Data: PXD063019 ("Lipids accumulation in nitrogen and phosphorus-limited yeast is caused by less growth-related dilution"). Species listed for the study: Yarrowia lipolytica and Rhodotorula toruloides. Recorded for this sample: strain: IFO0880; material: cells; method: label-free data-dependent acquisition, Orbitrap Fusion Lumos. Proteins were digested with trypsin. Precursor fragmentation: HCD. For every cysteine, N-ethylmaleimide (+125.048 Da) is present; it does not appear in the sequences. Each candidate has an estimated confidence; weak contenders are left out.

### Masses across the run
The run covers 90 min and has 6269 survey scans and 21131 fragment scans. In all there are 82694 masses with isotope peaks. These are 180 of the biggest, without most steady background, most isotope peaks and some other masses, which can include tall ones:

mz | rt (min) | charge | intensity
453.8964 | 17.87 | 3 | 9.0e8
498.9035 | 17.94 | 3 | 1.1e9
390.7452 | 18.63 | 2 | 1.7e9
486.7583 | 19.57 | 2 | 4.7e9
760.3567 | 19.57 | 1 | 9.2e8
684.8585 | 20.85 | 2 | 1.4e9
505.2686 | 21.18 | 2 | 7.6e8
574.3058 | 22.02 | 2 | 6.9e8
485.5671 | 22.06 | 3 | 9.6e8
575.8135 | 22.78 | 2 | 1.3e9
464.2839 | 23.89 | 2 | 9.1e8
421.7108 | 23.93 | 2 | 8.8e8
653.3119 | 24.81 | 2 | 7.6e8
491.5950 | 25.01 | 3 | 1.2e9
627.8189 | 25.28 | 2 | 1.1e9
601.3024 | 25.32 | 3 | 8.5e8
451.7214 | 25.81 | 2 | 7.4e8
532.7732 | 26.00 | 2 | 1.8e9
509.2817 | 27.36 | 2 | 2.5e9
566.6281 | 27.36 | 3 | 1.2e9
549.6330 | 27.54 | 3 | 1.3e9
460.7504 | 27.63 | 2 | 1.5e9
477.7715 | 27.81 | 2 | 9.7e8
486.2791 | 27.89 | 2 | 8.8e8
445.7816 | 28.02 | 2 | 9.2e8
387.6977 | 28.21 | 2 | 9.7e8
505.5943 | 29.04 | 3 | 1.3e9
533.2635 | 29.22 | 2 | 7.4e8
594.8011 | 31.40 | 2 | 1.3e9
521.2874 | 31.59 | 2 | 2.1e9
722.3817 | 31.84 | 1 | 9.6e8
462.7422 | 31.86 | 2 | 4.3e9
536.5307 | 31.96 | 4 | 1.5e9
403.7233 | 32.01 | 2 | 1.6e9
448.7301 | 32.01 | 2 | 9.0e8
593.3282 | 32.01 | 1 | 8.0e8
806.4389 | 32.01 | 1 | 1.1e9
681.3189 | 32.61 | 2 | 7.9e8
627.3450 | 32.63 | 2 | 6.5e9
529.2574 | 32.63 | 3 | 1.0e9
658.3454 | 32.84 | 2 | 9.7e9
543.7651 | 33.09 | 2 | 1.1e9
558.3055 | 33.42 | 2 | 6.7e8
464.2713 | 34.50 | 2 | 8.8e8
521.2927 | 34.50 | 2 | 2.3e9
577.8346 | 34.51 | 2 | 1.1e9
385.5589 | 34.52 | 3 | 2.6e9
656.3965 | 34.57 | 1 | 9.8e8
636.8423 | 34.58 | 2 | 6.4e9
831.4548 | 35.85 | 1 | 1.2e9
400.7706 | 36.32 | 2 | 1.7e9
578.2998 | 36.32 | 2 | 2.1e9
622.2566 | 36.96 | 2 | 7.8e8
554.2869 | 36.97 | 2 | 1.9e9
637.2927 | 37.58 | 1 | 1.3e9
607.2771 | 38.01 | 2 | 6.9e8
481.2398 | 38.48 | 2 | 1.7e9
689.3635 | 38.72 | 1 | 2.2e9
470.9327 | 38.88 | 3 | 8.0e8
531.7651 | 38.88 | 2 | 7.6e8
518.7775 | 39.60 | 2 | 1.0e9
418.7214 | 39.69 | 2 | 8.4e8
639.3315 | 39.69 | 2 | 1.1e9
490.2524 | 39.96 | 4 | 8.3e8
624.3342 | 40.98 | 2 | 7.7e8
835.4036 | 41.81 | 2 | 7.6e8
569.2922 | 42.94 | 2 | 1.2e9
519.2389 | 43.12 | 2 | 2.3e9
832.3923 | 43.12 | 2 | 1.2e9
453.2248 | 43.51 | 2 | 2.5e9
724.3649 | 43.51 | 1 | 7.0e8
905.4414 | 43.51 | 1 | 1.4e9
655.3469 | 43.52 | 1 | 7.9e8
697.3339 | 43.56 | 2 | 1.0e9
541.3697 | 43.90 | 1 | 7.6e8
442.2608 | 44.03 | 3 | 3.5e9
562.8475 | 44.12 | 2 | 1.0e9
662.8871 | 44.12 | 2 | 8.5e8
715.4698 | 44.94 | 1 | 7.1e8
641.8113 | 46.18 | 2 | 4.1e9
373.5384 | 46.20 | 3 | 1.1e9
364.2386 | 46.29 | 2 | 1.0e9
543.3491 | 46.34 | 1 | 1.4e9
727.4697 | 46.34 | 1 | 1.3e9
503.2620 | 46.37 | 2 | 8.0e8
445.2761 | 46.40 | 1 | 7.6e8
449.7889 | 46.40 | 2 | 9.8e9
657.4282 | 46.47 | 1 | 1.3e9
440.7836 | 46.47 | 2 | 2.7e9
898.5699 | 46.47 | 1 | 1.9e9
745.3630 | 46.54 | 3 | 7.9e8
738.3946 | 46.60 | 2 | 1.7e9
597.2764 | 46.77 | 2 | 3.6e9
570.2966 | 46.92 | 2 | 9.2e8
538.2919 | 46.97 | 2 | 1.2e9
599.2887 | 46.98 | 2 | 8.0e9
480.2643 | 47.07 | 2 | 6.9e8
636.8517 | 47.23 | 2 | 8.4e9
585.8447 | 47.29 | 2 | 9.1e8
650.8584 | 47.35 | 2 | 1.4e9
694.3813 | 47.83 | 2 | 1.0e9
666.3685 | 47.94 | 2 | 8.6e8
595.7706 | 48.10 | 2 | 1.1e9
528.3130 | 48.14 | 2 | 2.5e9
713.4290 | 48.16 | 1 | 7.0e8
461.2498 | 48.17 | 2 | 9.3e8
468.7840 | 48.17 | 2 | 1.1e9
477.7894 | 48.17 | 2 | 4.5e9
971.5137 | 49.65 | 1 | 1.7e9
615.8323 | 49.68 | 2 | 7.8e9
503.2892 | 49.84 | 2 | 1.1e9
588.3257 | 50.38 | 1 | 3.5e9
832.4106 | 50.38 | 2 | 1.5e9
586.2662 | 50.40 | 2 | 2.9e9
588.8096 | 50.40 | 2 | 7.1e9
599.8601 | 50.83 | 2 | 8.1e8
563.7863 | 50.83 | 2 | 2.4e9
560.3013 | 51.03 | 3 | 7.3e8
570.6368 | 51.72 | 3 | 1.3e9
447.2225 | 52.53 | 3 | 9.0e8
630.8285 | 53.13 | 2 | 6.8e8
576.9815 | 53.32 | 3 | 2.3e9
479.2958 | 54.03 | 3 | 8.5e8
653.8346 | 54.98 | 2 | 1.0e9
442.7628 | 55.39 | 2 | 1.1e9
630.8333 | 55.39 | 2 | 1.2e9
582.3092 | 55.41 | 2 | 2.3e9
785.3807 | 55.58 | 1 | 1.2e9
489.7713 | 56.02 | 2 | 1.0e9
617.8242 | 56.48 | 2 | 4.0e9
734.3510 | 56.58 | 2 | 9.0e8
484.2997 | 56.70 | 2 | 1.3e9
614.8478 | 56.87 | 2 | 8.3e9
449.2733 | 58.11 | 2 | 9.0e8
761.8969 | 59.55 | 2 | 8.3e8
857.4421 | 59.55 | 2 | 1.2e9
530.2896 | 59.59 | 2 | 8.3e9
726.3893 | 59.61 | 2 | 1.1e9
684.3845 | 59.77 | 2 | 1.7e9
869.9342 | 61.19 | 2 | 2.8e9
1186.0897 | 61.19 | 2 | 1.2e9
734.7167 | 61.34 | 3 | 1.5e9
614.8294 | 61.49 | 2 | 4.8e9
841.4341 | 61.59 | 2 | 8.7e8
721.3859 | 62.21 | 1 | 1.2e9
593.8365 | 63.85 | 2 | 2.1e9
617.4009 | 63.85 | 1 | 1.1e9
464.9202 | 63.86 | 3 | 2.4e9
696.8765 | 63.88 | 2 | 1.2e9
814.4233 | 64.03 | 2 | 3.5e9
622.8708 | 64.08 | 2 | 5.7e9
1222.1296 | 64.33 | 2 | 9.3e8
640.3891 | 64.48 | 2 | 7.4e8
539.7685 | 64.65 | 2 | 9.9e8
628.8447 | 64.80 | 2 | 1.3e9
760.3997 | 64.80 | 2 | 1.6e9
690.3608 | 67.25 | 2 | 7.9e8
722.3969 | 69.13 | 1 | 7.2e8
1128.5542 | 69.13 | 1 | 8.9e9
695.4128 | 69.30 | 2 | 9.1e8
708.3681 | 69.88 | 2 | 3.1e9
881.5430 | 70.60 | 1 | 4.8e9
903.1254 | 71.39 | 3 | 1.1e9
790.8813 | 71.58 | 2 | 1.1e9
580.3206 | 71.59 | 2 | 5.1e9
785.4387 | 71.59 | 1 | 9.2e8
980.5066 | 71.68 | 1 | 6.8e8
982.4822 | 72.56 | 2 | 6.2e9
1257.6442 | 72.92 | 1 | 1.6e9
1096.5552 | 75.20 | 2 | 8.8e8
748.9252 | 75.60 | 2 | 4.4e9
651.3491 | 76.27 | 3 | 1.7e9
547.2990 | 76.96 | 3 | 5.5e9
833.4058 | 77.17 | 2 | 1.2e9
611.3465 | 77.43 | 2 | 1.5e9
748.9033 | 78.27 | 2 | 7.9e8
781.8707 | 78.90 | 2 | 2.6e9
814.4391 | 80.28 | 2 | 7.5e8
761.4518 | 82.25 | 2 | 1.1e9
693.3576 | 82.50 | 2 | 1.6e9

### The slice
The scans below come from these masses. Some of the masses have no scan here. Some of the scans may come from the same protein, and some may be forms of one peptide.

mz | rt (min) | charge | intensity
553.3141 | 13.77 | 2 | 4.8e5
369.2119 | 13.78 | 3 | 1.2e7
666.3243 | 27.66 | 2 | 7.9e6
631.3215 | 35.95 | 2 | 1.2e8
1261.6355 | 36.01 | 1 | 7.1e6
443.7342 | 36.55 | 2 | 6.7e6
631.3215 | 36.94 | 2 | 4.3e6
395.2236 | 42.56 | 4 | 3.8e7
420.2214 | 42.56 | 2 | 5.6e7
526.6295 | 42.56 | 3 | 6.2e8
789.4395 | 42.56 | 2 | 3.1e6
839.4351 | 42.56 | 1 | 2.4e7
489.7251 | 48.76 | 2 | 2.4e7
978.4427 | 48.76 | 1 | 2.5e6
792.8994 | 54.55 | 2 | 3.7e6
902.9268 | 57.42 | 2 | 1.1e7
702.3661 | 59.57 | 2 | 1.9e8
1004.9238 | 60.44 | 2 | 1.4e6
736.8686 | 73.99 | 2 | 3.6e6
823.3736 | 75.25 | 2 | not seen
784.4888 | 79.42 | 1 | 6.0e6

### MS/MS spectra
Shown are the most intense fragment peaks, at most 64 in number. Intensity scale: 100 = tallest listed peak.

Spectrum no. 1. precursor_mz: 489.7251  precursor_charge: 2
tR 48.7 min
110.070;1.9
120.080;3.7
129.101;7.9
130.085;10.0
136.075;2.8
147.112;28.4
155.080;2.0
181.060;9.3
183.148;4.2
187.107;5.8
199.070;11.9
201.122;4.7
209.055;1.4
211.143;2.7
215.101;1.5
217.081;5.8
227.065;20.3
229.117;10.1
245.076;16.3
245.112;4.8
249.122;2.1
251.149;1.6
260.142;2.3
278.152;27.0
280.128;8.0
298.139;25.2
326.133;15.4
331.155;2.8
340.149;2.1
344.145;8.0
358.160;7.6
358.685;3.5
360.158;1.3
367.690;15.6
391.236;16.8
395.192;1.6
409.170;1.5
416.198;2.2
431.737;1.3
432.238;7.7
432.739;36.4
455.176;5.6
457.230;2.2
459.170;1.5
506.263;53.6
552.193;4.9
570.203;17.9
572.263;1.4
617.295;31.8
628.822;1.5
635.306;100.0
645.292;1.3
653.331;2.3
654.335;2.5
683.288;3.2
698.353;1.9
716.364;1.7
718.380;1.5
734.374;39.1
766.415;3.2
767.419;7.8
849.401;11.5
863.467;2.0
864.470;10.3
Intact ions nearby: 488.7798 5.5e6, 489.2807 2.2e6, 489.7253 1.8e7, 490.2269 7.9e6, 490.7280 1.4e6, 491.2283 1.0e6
Best match: EDVEDLMK [very strong, 99%]
Peak labels: 635.306 [y5], 506.263 [y4], 734.374 [y6], 617.295 [y5-H2O], 147.112 [y1], 278.152 [y2], 227.065 [b2-H2O], 570.203 [b5-H2O], 391.236 [y3], 245.076 [b2], 367.690 [y6 2+], 326.133 [b3-H2O], 849.401 [y7], 229.117 [internal VE], 130.085 [y1-NH3], 344.145 [b3], 129.101 [y1-H2O], 358.160 [internal EDL], 187.107 [internal DV-CO], 217.081 [a2], 455.176 [b4-H2O], 201.122 [internal VE-CO], 358.685 [y6-H2O 2+], 683.288 [b6-H2O], 260.142 [y2-H2O], 457.230 [internal VEDL], 416.198 [y7-H2O 2+], 340.149 [internal EDL-H2O], 716.364 [y6-H2O], 215.101 [internal DV], 459.170 [internal DVED], 360.158 [internal DLM]

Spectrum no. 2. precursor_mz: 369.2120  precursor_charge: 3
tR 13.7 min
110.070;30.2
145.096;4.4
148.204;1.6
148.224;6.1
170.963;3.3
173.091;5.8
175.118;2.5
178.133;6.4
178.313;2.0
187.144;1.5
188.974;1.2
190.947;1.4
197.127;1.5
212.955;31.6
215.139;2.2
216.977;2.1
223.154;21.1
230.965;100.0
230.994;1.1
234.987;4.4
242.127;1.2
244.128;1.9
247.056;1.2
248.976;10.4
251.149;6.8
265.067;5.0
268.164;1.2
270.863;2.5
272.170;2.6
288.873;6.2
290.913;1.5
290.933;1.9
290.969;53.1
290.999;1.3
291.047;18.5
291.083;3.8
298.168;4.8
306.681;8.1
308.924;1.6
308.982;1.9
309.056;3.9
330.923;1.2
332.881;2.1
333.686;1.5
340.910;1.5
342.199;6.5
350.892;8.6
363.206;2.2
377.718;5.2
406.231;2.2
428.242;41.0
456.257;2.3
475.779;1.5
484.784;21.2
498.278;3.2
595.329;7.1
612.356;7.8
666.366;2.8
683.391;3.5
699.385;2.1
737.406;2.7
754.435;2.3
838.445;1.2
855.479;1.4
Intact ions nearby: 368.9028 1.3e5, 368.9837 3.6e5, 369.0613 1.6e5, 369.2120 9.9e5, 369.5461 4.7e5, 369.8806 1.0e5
Best match: HITAAPSRPR [very strong, 99%]
Peak labels: 428.242 [y8 2+], 110.070 [imm(H)], 484.784 [y9 2+], 223.154 [a2], 306.681 [y5 2+], 612.356 [y5], 595.329 [y5-NH3], 251.149 [b2], 342.199 [y6 2+], 377.718 [y7 2+], 298.168 [y5-NH3 2+], 683.391 [y6], 498.278 [y4-NH3], 666.366 [y6-NH3], 737.406 [y7-NH3], 272.170 [y2], 175.118 [y1], 754.435 [y7], 363.206 [parent-H2O 3+], 244.128 [internal TAA], 475.779 [y9-H2O 2+], 333.686 [y6-NH3 2+], 855.479 [y8], 838.445 [y8-NH3]

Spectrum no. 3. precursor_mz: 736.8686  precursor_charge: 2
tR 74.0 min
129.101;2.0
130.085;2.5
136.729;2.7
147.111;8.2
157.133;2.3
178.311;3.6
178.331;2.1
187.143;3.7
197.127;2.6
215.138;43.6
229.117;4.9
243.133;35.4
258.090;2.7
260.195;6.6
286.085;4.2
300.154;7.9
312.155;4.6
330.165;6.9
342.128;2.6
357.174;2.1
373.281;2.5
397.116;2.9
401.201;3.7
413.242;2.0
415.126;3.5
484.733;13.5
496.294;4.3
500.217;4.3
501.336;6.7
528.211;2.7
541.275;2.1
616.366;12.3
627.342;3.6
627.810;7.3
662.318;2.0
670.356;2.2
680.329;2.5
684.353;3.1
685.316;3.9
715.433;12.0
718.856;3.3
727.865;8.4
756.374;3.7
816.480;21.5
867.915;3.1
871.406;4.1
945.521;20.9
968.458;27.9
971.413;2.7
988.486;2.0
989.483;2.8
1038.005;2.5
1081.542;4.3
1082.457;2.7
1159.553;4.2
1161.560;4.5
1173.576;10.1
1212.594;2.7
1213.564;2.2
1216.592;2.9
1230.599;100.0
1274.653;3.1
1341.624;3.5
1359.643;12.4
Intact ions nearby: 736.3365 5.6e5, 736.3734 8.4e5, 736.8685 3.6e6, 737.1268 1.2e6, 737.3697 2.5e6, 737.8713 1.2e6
Best match: LEGCETVDQLLK [very strong, 99%]
Peak labels: 1230.599 [y10], 215.138 [a2], 243.133 [b2], 816.480 [y7], 945.521 [y8], 1359.643 [y11], 616.366 [y5], 715.433 [y6], 1173.576 [y9], 727.865 [parent-H2O 2+], 147.111 [y1], 300.154 [b3], 501.336 [y4], 260.195 [y2], 500.217 [a4], 286.085 [internal GC], 1341.624 [y11-H2O], 415.126 [internal EGC], 397.116 [internal EGC-H2O], 1212.594 [y10-H2O], 528.211 [b4], 258.090 [internal GC-CO], 373.281 [y3], 130.085 [y1-NH3], 680.329 [y11 2+], 357.174 [internal DQL], 129.101 [y1-H2O]
Probable second peptide in the scan: IDTLAIDQVQIHENSSVLPDEMLAHR, charge 4, m/z 736.88; its peaks: 229.117 [b2], 330.165 [b3], 496.294 [y4], 627.342 [y5], 756.374 [y6], 871.406 [y7], 968.458 [y8], 1081.542 [y9]

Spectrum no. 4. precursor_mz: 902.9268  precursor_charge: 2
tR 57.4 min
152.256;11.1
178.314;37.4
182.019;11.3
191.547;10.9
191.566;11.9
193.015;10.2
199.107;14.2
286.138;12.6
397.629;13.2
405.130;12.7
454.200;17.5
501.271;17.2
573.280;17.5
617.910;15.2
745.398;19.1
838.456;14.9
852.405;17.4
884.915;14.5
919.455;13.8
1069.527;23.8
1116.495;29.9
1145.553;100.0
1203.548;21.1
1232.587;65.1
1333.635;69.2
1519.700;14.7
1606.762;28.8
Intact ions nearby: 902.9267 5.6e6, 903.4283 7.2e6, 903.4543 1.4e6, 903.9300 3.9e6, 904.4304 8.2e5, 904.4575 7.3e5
Best match: TPSWTSPESSPFPTQR [very strong, 99%]
Peak labels: 1145.553 [y10], 1333.635 [y12], 1232.587 [y11], 1606.762 [y14], 745.398 [y6], 454.200 [b4-H2O], 573.280 [y10 2+], 852.405 [y15 2+], 501.271 [y4], 1519.700 [y13], 199.107 [b2], 919.455 [y8], 286.138 [b3]

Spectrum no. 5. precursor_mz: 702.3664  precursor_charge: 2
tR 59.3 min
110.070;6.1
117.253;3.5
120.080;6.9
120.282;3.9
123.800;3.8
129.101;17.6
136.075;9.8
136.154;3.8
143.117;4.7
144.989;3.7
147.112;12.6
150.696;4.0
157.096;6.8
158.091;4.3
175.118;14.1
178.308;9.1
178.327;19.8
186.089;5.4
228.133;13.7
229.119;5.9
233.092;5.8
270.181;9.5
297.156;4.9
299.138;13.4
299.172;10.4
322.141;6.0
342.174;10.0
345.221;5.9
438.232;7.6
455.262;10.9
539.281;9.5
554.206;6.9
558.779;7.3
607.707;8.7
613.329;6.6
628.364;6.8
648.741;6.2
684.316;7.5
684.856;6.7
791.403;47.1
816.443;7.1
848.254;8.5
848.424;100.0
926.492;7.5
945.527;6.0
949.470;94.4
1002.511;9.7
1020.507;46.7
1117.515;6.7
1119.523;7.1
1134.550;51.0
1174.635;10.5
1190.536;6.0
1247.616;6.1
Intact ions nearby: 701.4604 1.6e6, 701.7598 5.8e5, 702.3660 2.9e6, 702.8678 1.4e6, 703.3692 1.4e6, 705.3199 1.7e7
Best match: GVINATGPFSDAVR [very strong, 99%]
Peak labels: 848.424 [y8], 949.470 [y9], 1134.550 [y11], 791.403 [y7], 1020.507 [y10], 129.101 [a2], 175.118 [y1], 228.133 [internal IN], 455.262 [b5], 299.172 [internal INA], 1002.511 [y10-H2O], 270.181 [b3], 539.281 [b6-NH3], 438.232 [b5-NH3], 558.779 [y11-H2O 2+], 120.080 [imm(F)], 157.096 [b2], 1117.515 [y11-NH3], 613.329 [b7], 1247.616 [y12], 345.221 [y3], 186.089 [internal NA], 158.091 [y1-NH3]

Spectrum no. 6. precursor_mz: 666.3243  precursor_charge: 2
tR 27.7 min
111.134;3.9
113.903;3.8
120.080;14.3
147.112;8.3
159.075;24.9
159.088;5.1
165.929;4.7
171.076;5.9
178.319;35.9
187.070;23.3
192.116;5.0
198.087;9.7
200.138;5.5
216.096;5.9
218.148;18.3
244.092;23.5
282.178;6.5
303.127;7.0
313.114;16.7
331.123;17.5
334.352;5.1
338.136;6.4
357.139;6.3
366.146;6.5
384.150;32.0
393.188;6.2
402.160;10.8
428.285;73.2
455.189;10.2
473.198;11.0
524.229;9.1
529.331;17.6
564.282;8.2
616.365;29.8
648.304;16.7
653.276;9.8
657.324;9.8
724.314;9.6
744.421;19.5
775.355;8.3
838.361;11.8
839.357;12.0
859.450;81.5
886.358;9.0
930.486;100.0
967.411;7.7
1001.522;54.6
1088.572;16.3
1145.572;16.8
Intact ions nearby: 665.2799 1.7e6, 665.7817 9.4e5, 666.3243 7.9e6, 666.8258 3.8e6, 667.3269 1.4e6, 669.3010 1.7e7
Best match: DAGSAADQSTPLAK [very strong, 99%]
Peak labels: 930.486 [y9], 859.450 [y8], 428.285 [y4], 1001.522 [y10], 384.150 [b5-H2O], 616.365 [y6], 159.075 [a2], 244.092 [b3], 187.070 [b2], 744.421 [y7], 218.148 [y2], 529.331 [y5], 331.123 [b4], 1145.572 [y12], 313.114 [b4-H2O], 473.198 [b6], 402.160 [b5], 455.189 [b6-H2O], 657.324 [parent-H2O 2+], 886.358 [b10-H2O], 147.112 [y1], 564.282 [y12-H2O 2+], 303.127 [a4], 282.178 [internal PLA], 216.096 [a3], 200.138 [y2-H2O]

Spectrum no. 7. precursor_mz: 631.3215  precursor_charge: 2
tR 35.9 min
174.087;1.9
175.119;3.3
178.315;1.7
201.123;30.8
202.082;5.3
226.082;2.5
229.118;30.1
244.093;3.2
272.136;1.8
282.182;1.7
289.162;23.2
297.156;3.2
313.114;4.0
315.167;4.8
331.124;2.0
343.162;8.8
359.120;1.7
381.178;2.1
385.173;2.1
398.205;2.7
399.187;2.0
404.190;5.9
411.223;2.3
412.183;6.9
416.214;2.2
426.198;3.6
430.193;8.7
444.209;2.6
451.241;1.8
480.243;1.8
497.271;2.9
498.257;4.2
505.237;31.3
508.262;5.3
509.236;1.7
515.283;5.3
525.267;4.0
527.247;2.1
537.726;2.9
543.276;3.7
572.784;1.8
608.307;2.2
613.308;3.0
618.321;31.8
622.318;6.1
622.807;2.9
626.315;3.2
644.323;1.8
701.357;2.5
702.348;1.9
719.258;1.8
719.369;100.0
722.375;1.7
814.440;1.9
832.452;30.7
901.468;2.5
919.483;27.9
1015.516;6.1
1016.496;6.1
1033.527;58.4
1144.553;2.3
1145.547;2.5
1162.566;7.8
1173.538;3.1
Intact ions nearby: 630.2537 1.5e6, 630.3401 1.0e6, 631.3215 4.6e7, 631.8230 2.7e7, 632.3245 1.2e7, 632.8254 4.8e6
Best match: VENSLTITDNR [very strong, 99%]
Peak labels: 719.369 [y6], 1033.527 [y9], 618.321 [y5], 505.237 [y4], 201.123 [a2], 832.452 [y7], 229.118 [b2], 919.483 [y8], 289.162 [y2], 343.162 [b3], 430.193 [b4], 1162.566 [y10], 412.183 [b4-H2O], 1016.496 [y9-NH3], 622.318 [parent-H2O 2+], 1015.516 [y9-H2O], 404.190 [y3], 508.262 [y9-H2O 2+], 202.082 [internal NS], 515.283 [a5], 315.167 [a3], 525.267 [b5-H2O], 313.114 [internal ENS-H2O], 543.276 [b5], 175.119 [y1], 626.315 [b6-H2O], 244.093 [internal EN], 622.807 [parent-NH3 2+], 444.209 [internal ENSL], 226.082 [internal EN-H2O], 701.357 [y6-H2O], 1145.547 [y10-NH3], 901.468 [y8-H2O], 1144.553 [y10-H2O], 416.214 [internal NSLT], 331.124 [internal ENS], 174.087 [internal NS-CO], 702.348 [y6-NH3], 814.440 [y7-H2O], 451.241 [y8-H2O 2+], 644.323 [b6], 272.136 [y2-NH3], 572.784 [y10-H2O 2+]

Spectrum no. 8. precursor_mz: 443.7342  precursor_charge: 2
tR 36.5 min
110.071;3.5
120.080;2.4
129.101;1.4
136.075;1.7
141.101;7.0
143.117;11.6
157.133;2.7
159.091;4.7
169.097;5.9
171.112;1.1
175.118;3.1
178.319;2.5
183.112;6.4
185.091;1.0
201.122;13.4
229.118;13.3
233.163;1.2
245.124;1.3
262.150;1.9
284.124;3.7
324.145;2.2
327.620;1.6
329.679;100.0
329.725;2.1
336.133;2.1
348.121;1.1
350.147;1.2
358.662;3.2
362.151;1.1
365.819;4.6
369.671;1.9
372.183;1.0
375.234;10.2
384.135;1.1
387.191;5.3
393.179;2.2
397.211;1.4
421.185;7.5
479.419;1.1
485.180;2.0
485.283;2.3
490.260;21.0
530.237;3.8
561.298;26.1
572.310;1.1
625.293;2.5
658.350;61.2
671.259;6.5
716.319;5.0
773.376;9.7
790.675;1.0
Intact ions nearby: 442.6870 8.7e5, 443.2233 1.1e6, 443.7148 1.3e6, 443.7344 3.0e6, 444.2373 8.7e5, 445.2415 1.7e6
Best match: IDPADLSR [very strong, 99%]
Peak labels: 329.679 [y6 2+], 658.350 [y6], 561.298 [y5], 490.260 [y4], 201.122 [a2], 229.118 [b2], 375.234 [y3], 773.376 [y7], 141.101 [internal PA-CO], 169.097 [internal PA], 387.191 [y7 2+], 284.124 [internal DPA], 175.118 [y1], 262.150 [y2], 397.211 [b4], 245.124 [y2-NH3]

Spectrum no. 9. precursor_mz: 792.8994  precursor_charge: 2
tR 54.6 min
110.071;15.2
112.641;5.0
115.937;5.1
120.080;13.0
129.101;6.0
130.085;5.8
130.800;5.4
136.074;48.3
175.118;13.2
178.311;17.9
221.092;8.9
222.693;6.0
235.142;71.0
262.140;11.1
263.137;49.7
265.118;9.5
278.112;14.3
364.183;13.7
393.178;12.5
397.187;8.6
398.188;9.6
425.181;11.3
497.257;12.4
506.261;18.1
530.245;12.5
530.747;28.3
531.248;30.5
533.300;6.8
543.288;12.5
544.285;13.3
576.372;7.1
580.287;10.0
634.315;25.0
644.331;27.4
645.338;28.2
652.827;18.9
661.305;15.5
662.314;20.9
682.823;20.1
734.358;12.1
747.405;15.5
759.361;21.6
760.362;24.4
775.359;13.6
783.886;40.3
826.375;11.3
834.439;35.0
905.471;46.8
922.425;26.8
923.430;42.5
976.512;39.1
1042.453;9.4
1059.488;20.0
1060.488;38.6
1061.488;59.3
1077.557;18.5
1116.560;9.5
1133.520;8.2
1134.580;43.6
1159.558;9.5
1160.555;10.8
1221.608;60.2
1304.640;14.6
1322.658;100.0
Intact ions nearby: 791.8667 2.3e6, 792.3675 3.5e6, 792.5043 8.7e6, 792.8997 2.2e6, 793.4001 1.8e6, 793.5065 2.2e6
Best match: VYTSGTAASLQLMDK [very strong, 99%]
Peak labels: 1322.658 [y13], 235.142 [a2], 1221.608 [y12], 263.137 [b2], 136.074 [imm(Y)], 905.471 [y8], 1134.580 [y11], 783.886 [parent-H2O 2+], 976.512 [y9], 834.439 [y7], 634.315 [y5], 662.314 [b7-H2O], 652.827 [y13-H2O 2+], 1077.557 [y10], 506.261 [y4], 747.405 [y6], 1304.640 [y13-H2O], 364.183 [b3], 393.178 [y3], 734.358 [y14-H2O 2+], 262.140 [y2], 265.118 [internal YT], 1116.560 [y11-H2O], 129.101 [y1-H2O], 130.085 [y1-NH3]

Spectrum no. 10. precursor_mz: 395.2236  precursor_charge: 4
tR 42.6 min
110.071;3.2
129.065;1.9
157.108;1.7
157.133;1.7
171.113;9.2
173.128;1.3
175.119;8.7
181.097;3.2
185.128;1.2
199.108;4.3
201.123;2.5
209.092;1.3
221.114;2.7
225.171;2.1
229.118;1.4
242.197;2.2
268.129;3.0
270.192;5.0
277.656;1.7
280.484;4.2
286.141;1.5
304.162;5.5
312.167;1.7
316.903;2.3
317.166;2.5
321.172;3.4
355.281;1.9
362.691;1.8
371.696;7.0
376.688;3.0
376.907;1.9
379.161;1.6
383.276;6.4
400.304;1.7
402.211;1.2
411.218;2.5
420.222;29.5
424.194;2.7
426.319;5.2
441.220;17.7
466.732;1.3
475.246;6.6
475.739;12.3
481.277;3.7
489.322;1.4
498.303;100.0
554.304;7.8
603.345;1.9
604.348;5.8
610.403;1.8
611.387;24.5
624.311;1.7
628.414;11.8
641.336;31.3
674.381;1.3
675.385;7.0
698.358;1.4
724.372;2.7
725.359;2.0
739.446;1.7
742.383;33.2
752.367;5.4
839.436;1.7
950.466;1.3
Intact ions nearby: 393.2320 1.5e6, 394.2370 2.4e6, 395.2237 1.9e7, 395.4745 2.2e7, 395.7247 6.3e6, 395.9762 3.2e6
Best match: RILDIQPTSIHER [very strong, 99%]
Peak labels: 498.303 [b4], 742.383 [y6], 641.336 [y5], 420.222 [y7 2+], 611.387 [b5], 441.220 [y3], 475.739 [y8-NH3 2+], 171.113 [internal PT-CO], 175.119 [y1], 554.304 [y4], 371.696 [y6 2+], 475.246 [y8-H2O 2+], 383.276 [b3], 304.162 [y2], 270.192 [b2], 199.108 [internal PT], 280.484 [y7 3+], 481.277 [b4-NH3], 321.172 [y5 2+], 181.097 [internal PT-H2O], 110.071 [imm(H)], 268.129 [internal PTS-H2O], 424.194 [y3-NH3], 221.114 [y3 2+], 724.372 [y6-H2O], 411.218 [y7-H2O 2+], 201.123 [internal SI], 242.197 [a2], 725.359 [y6-NH3], 355.281 [a3], 362.691 [y6-H2O 2+], 312.167 [y5-H2O 2+], 624.311 [y5-NH3], 739.446 [b6], 839.436 [y7], 157.108 [y1-H2O], 277.656 [y4 2+], 286.141 [internal PTS], 229.118 [internal LD], 173.128 [internal SI-CO], 950.466 [y8-NH3]

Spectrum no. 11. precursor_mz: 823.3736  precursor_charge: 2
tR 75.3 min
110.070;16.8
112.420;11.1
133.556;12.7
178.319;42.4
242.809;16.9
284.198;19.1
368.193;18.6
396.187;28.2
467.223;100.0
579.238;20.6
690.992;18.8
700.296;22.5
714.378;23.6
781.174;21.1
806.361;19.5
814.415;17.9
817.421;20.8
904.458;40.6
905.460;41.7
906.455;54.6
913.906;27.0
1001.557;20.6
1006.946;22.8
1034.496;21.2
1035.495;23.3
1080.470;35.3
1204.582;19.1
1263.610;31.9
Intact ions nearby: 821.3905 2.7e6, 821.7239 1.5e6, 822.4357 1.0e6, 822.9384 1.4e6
Best match: no peptide assigned

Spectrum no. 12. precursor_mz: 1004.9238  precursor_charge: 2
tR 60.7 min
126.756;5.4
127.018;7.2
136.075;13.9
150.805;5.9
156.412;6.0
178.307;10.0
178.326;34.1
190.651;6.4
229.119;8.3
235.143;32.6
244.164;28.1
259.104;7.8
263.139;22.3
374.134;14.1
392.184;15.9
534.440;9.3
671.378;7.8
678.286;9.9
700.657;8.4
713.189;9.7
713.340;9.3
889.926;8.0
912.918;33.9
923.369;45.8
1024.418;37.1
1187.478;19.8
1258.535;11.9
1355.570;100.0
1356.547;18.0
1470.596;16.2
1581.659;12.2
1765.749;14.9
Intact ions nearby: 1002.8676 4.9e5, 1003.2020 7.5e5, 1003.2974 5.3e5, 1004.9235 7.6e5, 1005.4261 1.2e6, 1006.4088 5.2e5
Best match: YVEFDPAYTPEDDYER [very strong, 99%]
Peak labels: 1355.570 [y11], 923.369 [y7], 1024.418 [y8], 235.143 [a2], 263.139 [b2], 1187.478 [y9], 1470.596 [y12], 392.184 [b3], 136.075 [imm(Y)], 1258.535 [y10], 678.286 [y11 2+], 229.119 [internal VE]

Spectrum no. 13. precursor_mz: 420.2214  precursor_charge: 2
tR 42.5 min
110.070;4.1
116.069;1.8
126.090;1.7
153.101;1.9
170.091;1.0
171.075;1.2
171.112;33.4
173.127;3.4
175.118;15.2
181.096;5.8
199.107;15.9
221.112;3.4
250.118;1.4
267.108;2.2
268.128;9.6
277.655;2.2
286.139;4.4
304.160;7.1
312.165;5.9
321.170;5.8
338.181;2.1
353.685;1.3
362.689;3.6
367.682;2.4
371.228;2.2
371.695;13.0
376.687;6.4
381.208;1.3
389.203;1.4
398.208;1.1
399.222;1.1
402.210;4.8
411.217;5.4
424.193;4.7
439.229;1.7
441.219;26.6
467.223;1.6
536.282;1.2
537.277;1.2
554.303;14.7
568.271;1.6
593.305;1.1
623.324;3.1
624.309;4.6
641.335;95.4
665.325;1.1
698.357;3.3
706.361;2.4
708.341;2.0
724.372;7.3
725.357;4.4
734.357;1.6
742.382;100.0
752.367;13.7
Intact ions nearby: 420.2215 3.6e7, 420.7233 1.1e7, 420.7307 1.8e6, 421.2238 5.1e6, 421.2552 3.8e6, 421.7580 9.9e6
Compared with scan 10, the neutral mass is about 738.44 Da lighter. The two peak together, so the shorter may have broken off the longer in the ion source. Shared peaks include that scan's y2, y3, y4, y4 2+, y5, y5 2+, y6 and y6 2+.
Best match: PTSIHER [very strong, 99%]
Peak labels: 742.382 [y6], 641.335 [y5], 171.112 [a2], 441.219 [y3], 199.107 [b2], 175.118 [y1], 554.303 [y4], 371.695 [y6 2+], 268.128 [b3-H2O], 724.372 [y6-H2O], 304.160 [y2], 312.165 [y5-H2O 2+], 181.096 [b2-H2O], 321.170 [y5 2+], 411.217 [parent-H2O 2+], 424.193 [y3-NH3], 624.309 [y5-NH3], 286.139 [b3], 725.357 [y6-NH3], 110.070 [imm(H)], 362.689 [y6-H2O 2+], 623.324 [y5-H2O], 371.228 [a4], 277.655 [y4 2+], 267.108 [internal HE], 338.181 [internal SIH], 439.229 [internal TSIH], 467.223 [internal SIHE], 381.208 [b4-H2O], 536.282 [b5], 537.277 [y4-NH3], 665.325 [b6], 399.222 [b4]

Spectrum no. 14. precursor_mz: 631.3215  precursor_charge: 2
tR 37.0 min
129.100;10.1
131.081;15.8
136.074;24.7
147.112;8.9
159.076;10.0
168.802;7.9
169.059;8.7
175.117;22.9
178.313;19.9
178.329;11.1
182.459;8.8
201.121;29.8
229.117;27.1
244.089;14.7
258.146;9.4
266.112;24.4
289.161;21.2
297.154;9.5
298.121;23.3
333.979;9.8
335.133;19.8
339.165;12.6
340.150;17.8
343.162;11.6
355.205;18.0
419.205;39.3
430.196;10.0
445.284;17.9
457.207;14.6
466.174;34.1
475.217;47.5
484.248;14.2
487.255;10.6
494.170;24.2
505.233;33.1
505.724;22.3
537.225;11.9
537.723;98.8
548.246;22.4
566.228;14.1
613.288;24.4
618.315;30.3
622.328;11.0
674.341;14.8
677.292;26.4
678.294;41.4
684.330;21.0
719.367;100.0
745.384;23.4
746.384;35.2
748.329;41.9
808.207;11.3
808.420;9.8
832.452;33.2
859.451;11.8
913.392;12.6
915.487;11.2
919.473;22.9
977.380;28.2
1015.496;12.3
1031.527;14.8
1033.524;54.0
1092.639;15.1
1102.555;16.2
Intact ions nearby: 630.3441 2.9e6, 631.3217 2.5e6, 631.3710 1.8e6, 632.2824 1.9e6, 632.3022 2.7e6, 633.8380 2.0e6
Same precursor as scan 7. The peaks in common include scan 7's y1, y2, y4, y5, y6, y7, y8 and y9.
Best match: VENSLTITDNR [very strong, 99%]
Peak labels: 719.367 [y6], 1033.524 [y9], 832.452 [y7], 505.233 [y4], 618.315 [y5], 201.121 [a2], 229.117 [b2], 175.117 [y1], 919.473 [y8], 289.161 [y2], 343.162 [b3], 622.328 [parent-H2O 2+], 430.196 [b4]

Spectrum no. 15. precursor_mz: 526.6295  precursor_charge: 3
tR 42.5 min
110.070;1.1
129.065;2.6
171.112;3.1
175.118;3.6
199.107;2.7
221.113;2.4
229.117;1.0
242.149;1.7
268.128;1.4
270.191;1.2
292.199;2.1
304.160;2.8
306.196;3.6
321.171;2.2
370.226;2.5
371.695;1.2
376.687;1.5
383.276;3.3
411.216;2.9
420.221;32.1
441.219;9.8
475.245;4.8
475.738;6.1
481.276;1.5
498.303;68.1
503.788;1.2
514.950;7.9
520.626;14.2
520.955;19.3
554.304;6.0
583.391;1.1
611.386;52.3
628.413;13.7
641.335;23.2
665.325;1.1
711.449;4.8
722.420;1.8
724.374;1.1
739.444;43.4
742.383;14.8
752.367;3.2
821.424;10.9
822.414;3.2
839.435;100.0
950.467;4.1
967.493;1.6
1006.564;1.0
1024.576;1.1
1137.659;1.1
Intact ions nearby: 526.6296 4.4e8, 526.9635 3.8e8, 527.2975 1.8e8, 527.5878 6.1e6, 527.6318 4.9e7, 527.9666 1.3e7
The same neutral mass as scan 10, at another charge and at about the same time. The peaks in common include that scan's y3 2+, y4, y5, y5 2+, y6, y6 2+, y7 and y7 2+.
Best match: RILDIQPTSIHER [very strong, 99%]
Peak labels: 839.435 [y7], 498.303 [b4], 611.386 [b5], 739.444 [b6], 420.221 [y7 2+], 641.335 [y5], 520.955 [parent-NH3 3+], 742.383 [y6], 520.626 [parent-H2O 3+], 821.424 [y7-H2O], 441.219 [y3], 475.738 [y8-NH3 2+], 554.304 [y4], 711.449 [a6], 475.245 [y8-H2O 2+], 950.467 [y8-NH3], 175.118 [y1], 306.196 [b5 2+], 383.276 [b3], 822.414 [y7-NH3], 171.112 [internal PT-CO], 411.216 [y7-H2O 2+], 304.160 [y2], 199.107 [internal PT], 370.226 [b6 2+], 221.113 [y3 2+], 321.171 [y5 2+], 722.420 [b6-NH3], 242.149 [internal IQ], 967.493 [y8], 481.276 [b4-NH3], 270.191 [b2], 503.788 [b9-H2O 2+], 371.695 [y6 2+], 110.070 [imm(H)], 1024.576 [b9], 665.325 [internal PTSIHE], 1137.659 [b10], 724.374 [y6-H2O], 583.391 [a5], 1006.564 [b9-H2O], 229.117 [internal LD]

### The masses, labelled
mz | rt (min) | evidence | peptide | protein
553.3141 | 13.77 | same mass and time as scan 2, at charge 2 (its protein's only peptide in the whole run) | HITAAPSRPR | Transcription factor (A0A0K3CEA0) (rests on one peptide)
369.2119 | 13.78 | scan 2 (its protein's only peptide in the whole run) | HITAAPSRPR | Transcription factor (A0A0K3CEA0) (rests on one peptide)
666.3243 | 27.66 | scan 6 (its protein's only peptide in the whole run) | DAGSAADQSTPLAK | DUF3835 domain-containing protein (A0A0K3CF43) (rests on one peptide)
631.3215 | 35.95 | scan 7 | VENSLTITDNR | Citrate synthase (A0A0K3C642)
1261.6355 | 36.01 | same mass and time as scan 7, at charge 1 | VENSLTITDNR | Citrate synthase (A0A0K3C642)
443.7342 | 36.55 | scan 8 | IDPADLSR | Glycerol-3-phosphate dehydrogenase (A0A0K3CQV9)
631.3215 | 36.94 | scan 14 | VENSLTITDNR | Citrate synthase (A0A0K3C642)
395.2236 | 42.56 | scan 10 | RILDIQPTSIHER | Fructose-1,6-bisphosphatase (A0A0K3CLG1)
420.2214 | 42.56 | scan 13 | PTSIHER | Fructose-1,6-bisphosphatase (A0A0K3CLG1)
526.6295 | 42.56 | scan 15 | RILDIQPTSIHER | Fructose-1,6-bisphosphatase (A0A0K3CLG1)
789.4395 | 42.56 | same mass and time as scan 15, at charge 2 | RILDIQPTSIHER | Fructose-1,6-bisphosphatase (A0A0K3CLG1)
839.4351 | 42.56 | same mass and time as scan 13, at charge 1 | PTSIHER | Fructose-1,6-bisphosphatase (A0A0K3CLG1)
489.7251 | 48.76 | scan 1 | EDVEDLMK | Fructose-1,6-bisphosphatase (A0A0K3CLG1)
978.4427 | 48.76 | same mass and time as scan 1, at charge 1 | EDVEDLMK | Fructose-1,6-bisphosphatase (A0A0K3CLG1)
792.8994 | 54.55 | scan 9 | VYTSGTAASLQLMDK | Citrate synthase (A0A0K3C642)
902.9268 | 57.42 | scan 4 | TPSWTSPESSPFPTQR | FGENESH: predicted gene_10.68 protein (A0A0K3CLR0)
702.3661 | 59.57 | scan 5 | GVINATGPFSDAVR | Glycerol-3-phosphate dehydrogenase (A0A0K3CQV9)
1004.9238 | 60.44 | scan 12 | YVEFDPAYTPEDDYER | FGENESH: predicted gene_10.68 protein (A0A0K3CLR0)
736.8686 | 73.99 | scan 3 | LEGCETVDQLLK | FGENESH: predicted gene_10.68 protein (A0A0K3CLR0)
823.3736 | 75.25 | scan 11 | no label | -
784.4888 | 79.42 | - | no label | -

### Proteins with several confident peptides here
- Scans 1, 10, 13 and 15: 3 peptides of Fructose-1,6-bisphosphatase (FGENESH: predicted gene_7.297, A0A0K3CLG1). These scans cover residues 306-318 and 327-334 of its 339 residues.
- Scans 3, 4 and 12: 3 peptides of FGENESH: predicted gene_10.68 protein (FGENESH: predicted gene_10.68, A0A0K3CLR0). These scans cover residues 216-231, 832-843 and 1498-1513 of its 1880 residues.
- Scans 5 and 8: 2 peptides of Glycerol-3-phosphate dehydrogenase (FGENESH: predicted gene_14.256, A0A0K3CQV9). These scans cover residues 312-325 and 690-697 of its 1351 residues.
- Scans 7, 9 and 14: 2 peptides of Citrate synthase (FGENESH: predicted gene_1.159, A0A0K3C642). These scans cover residues 6-16 and 177-191 of its 488 residues.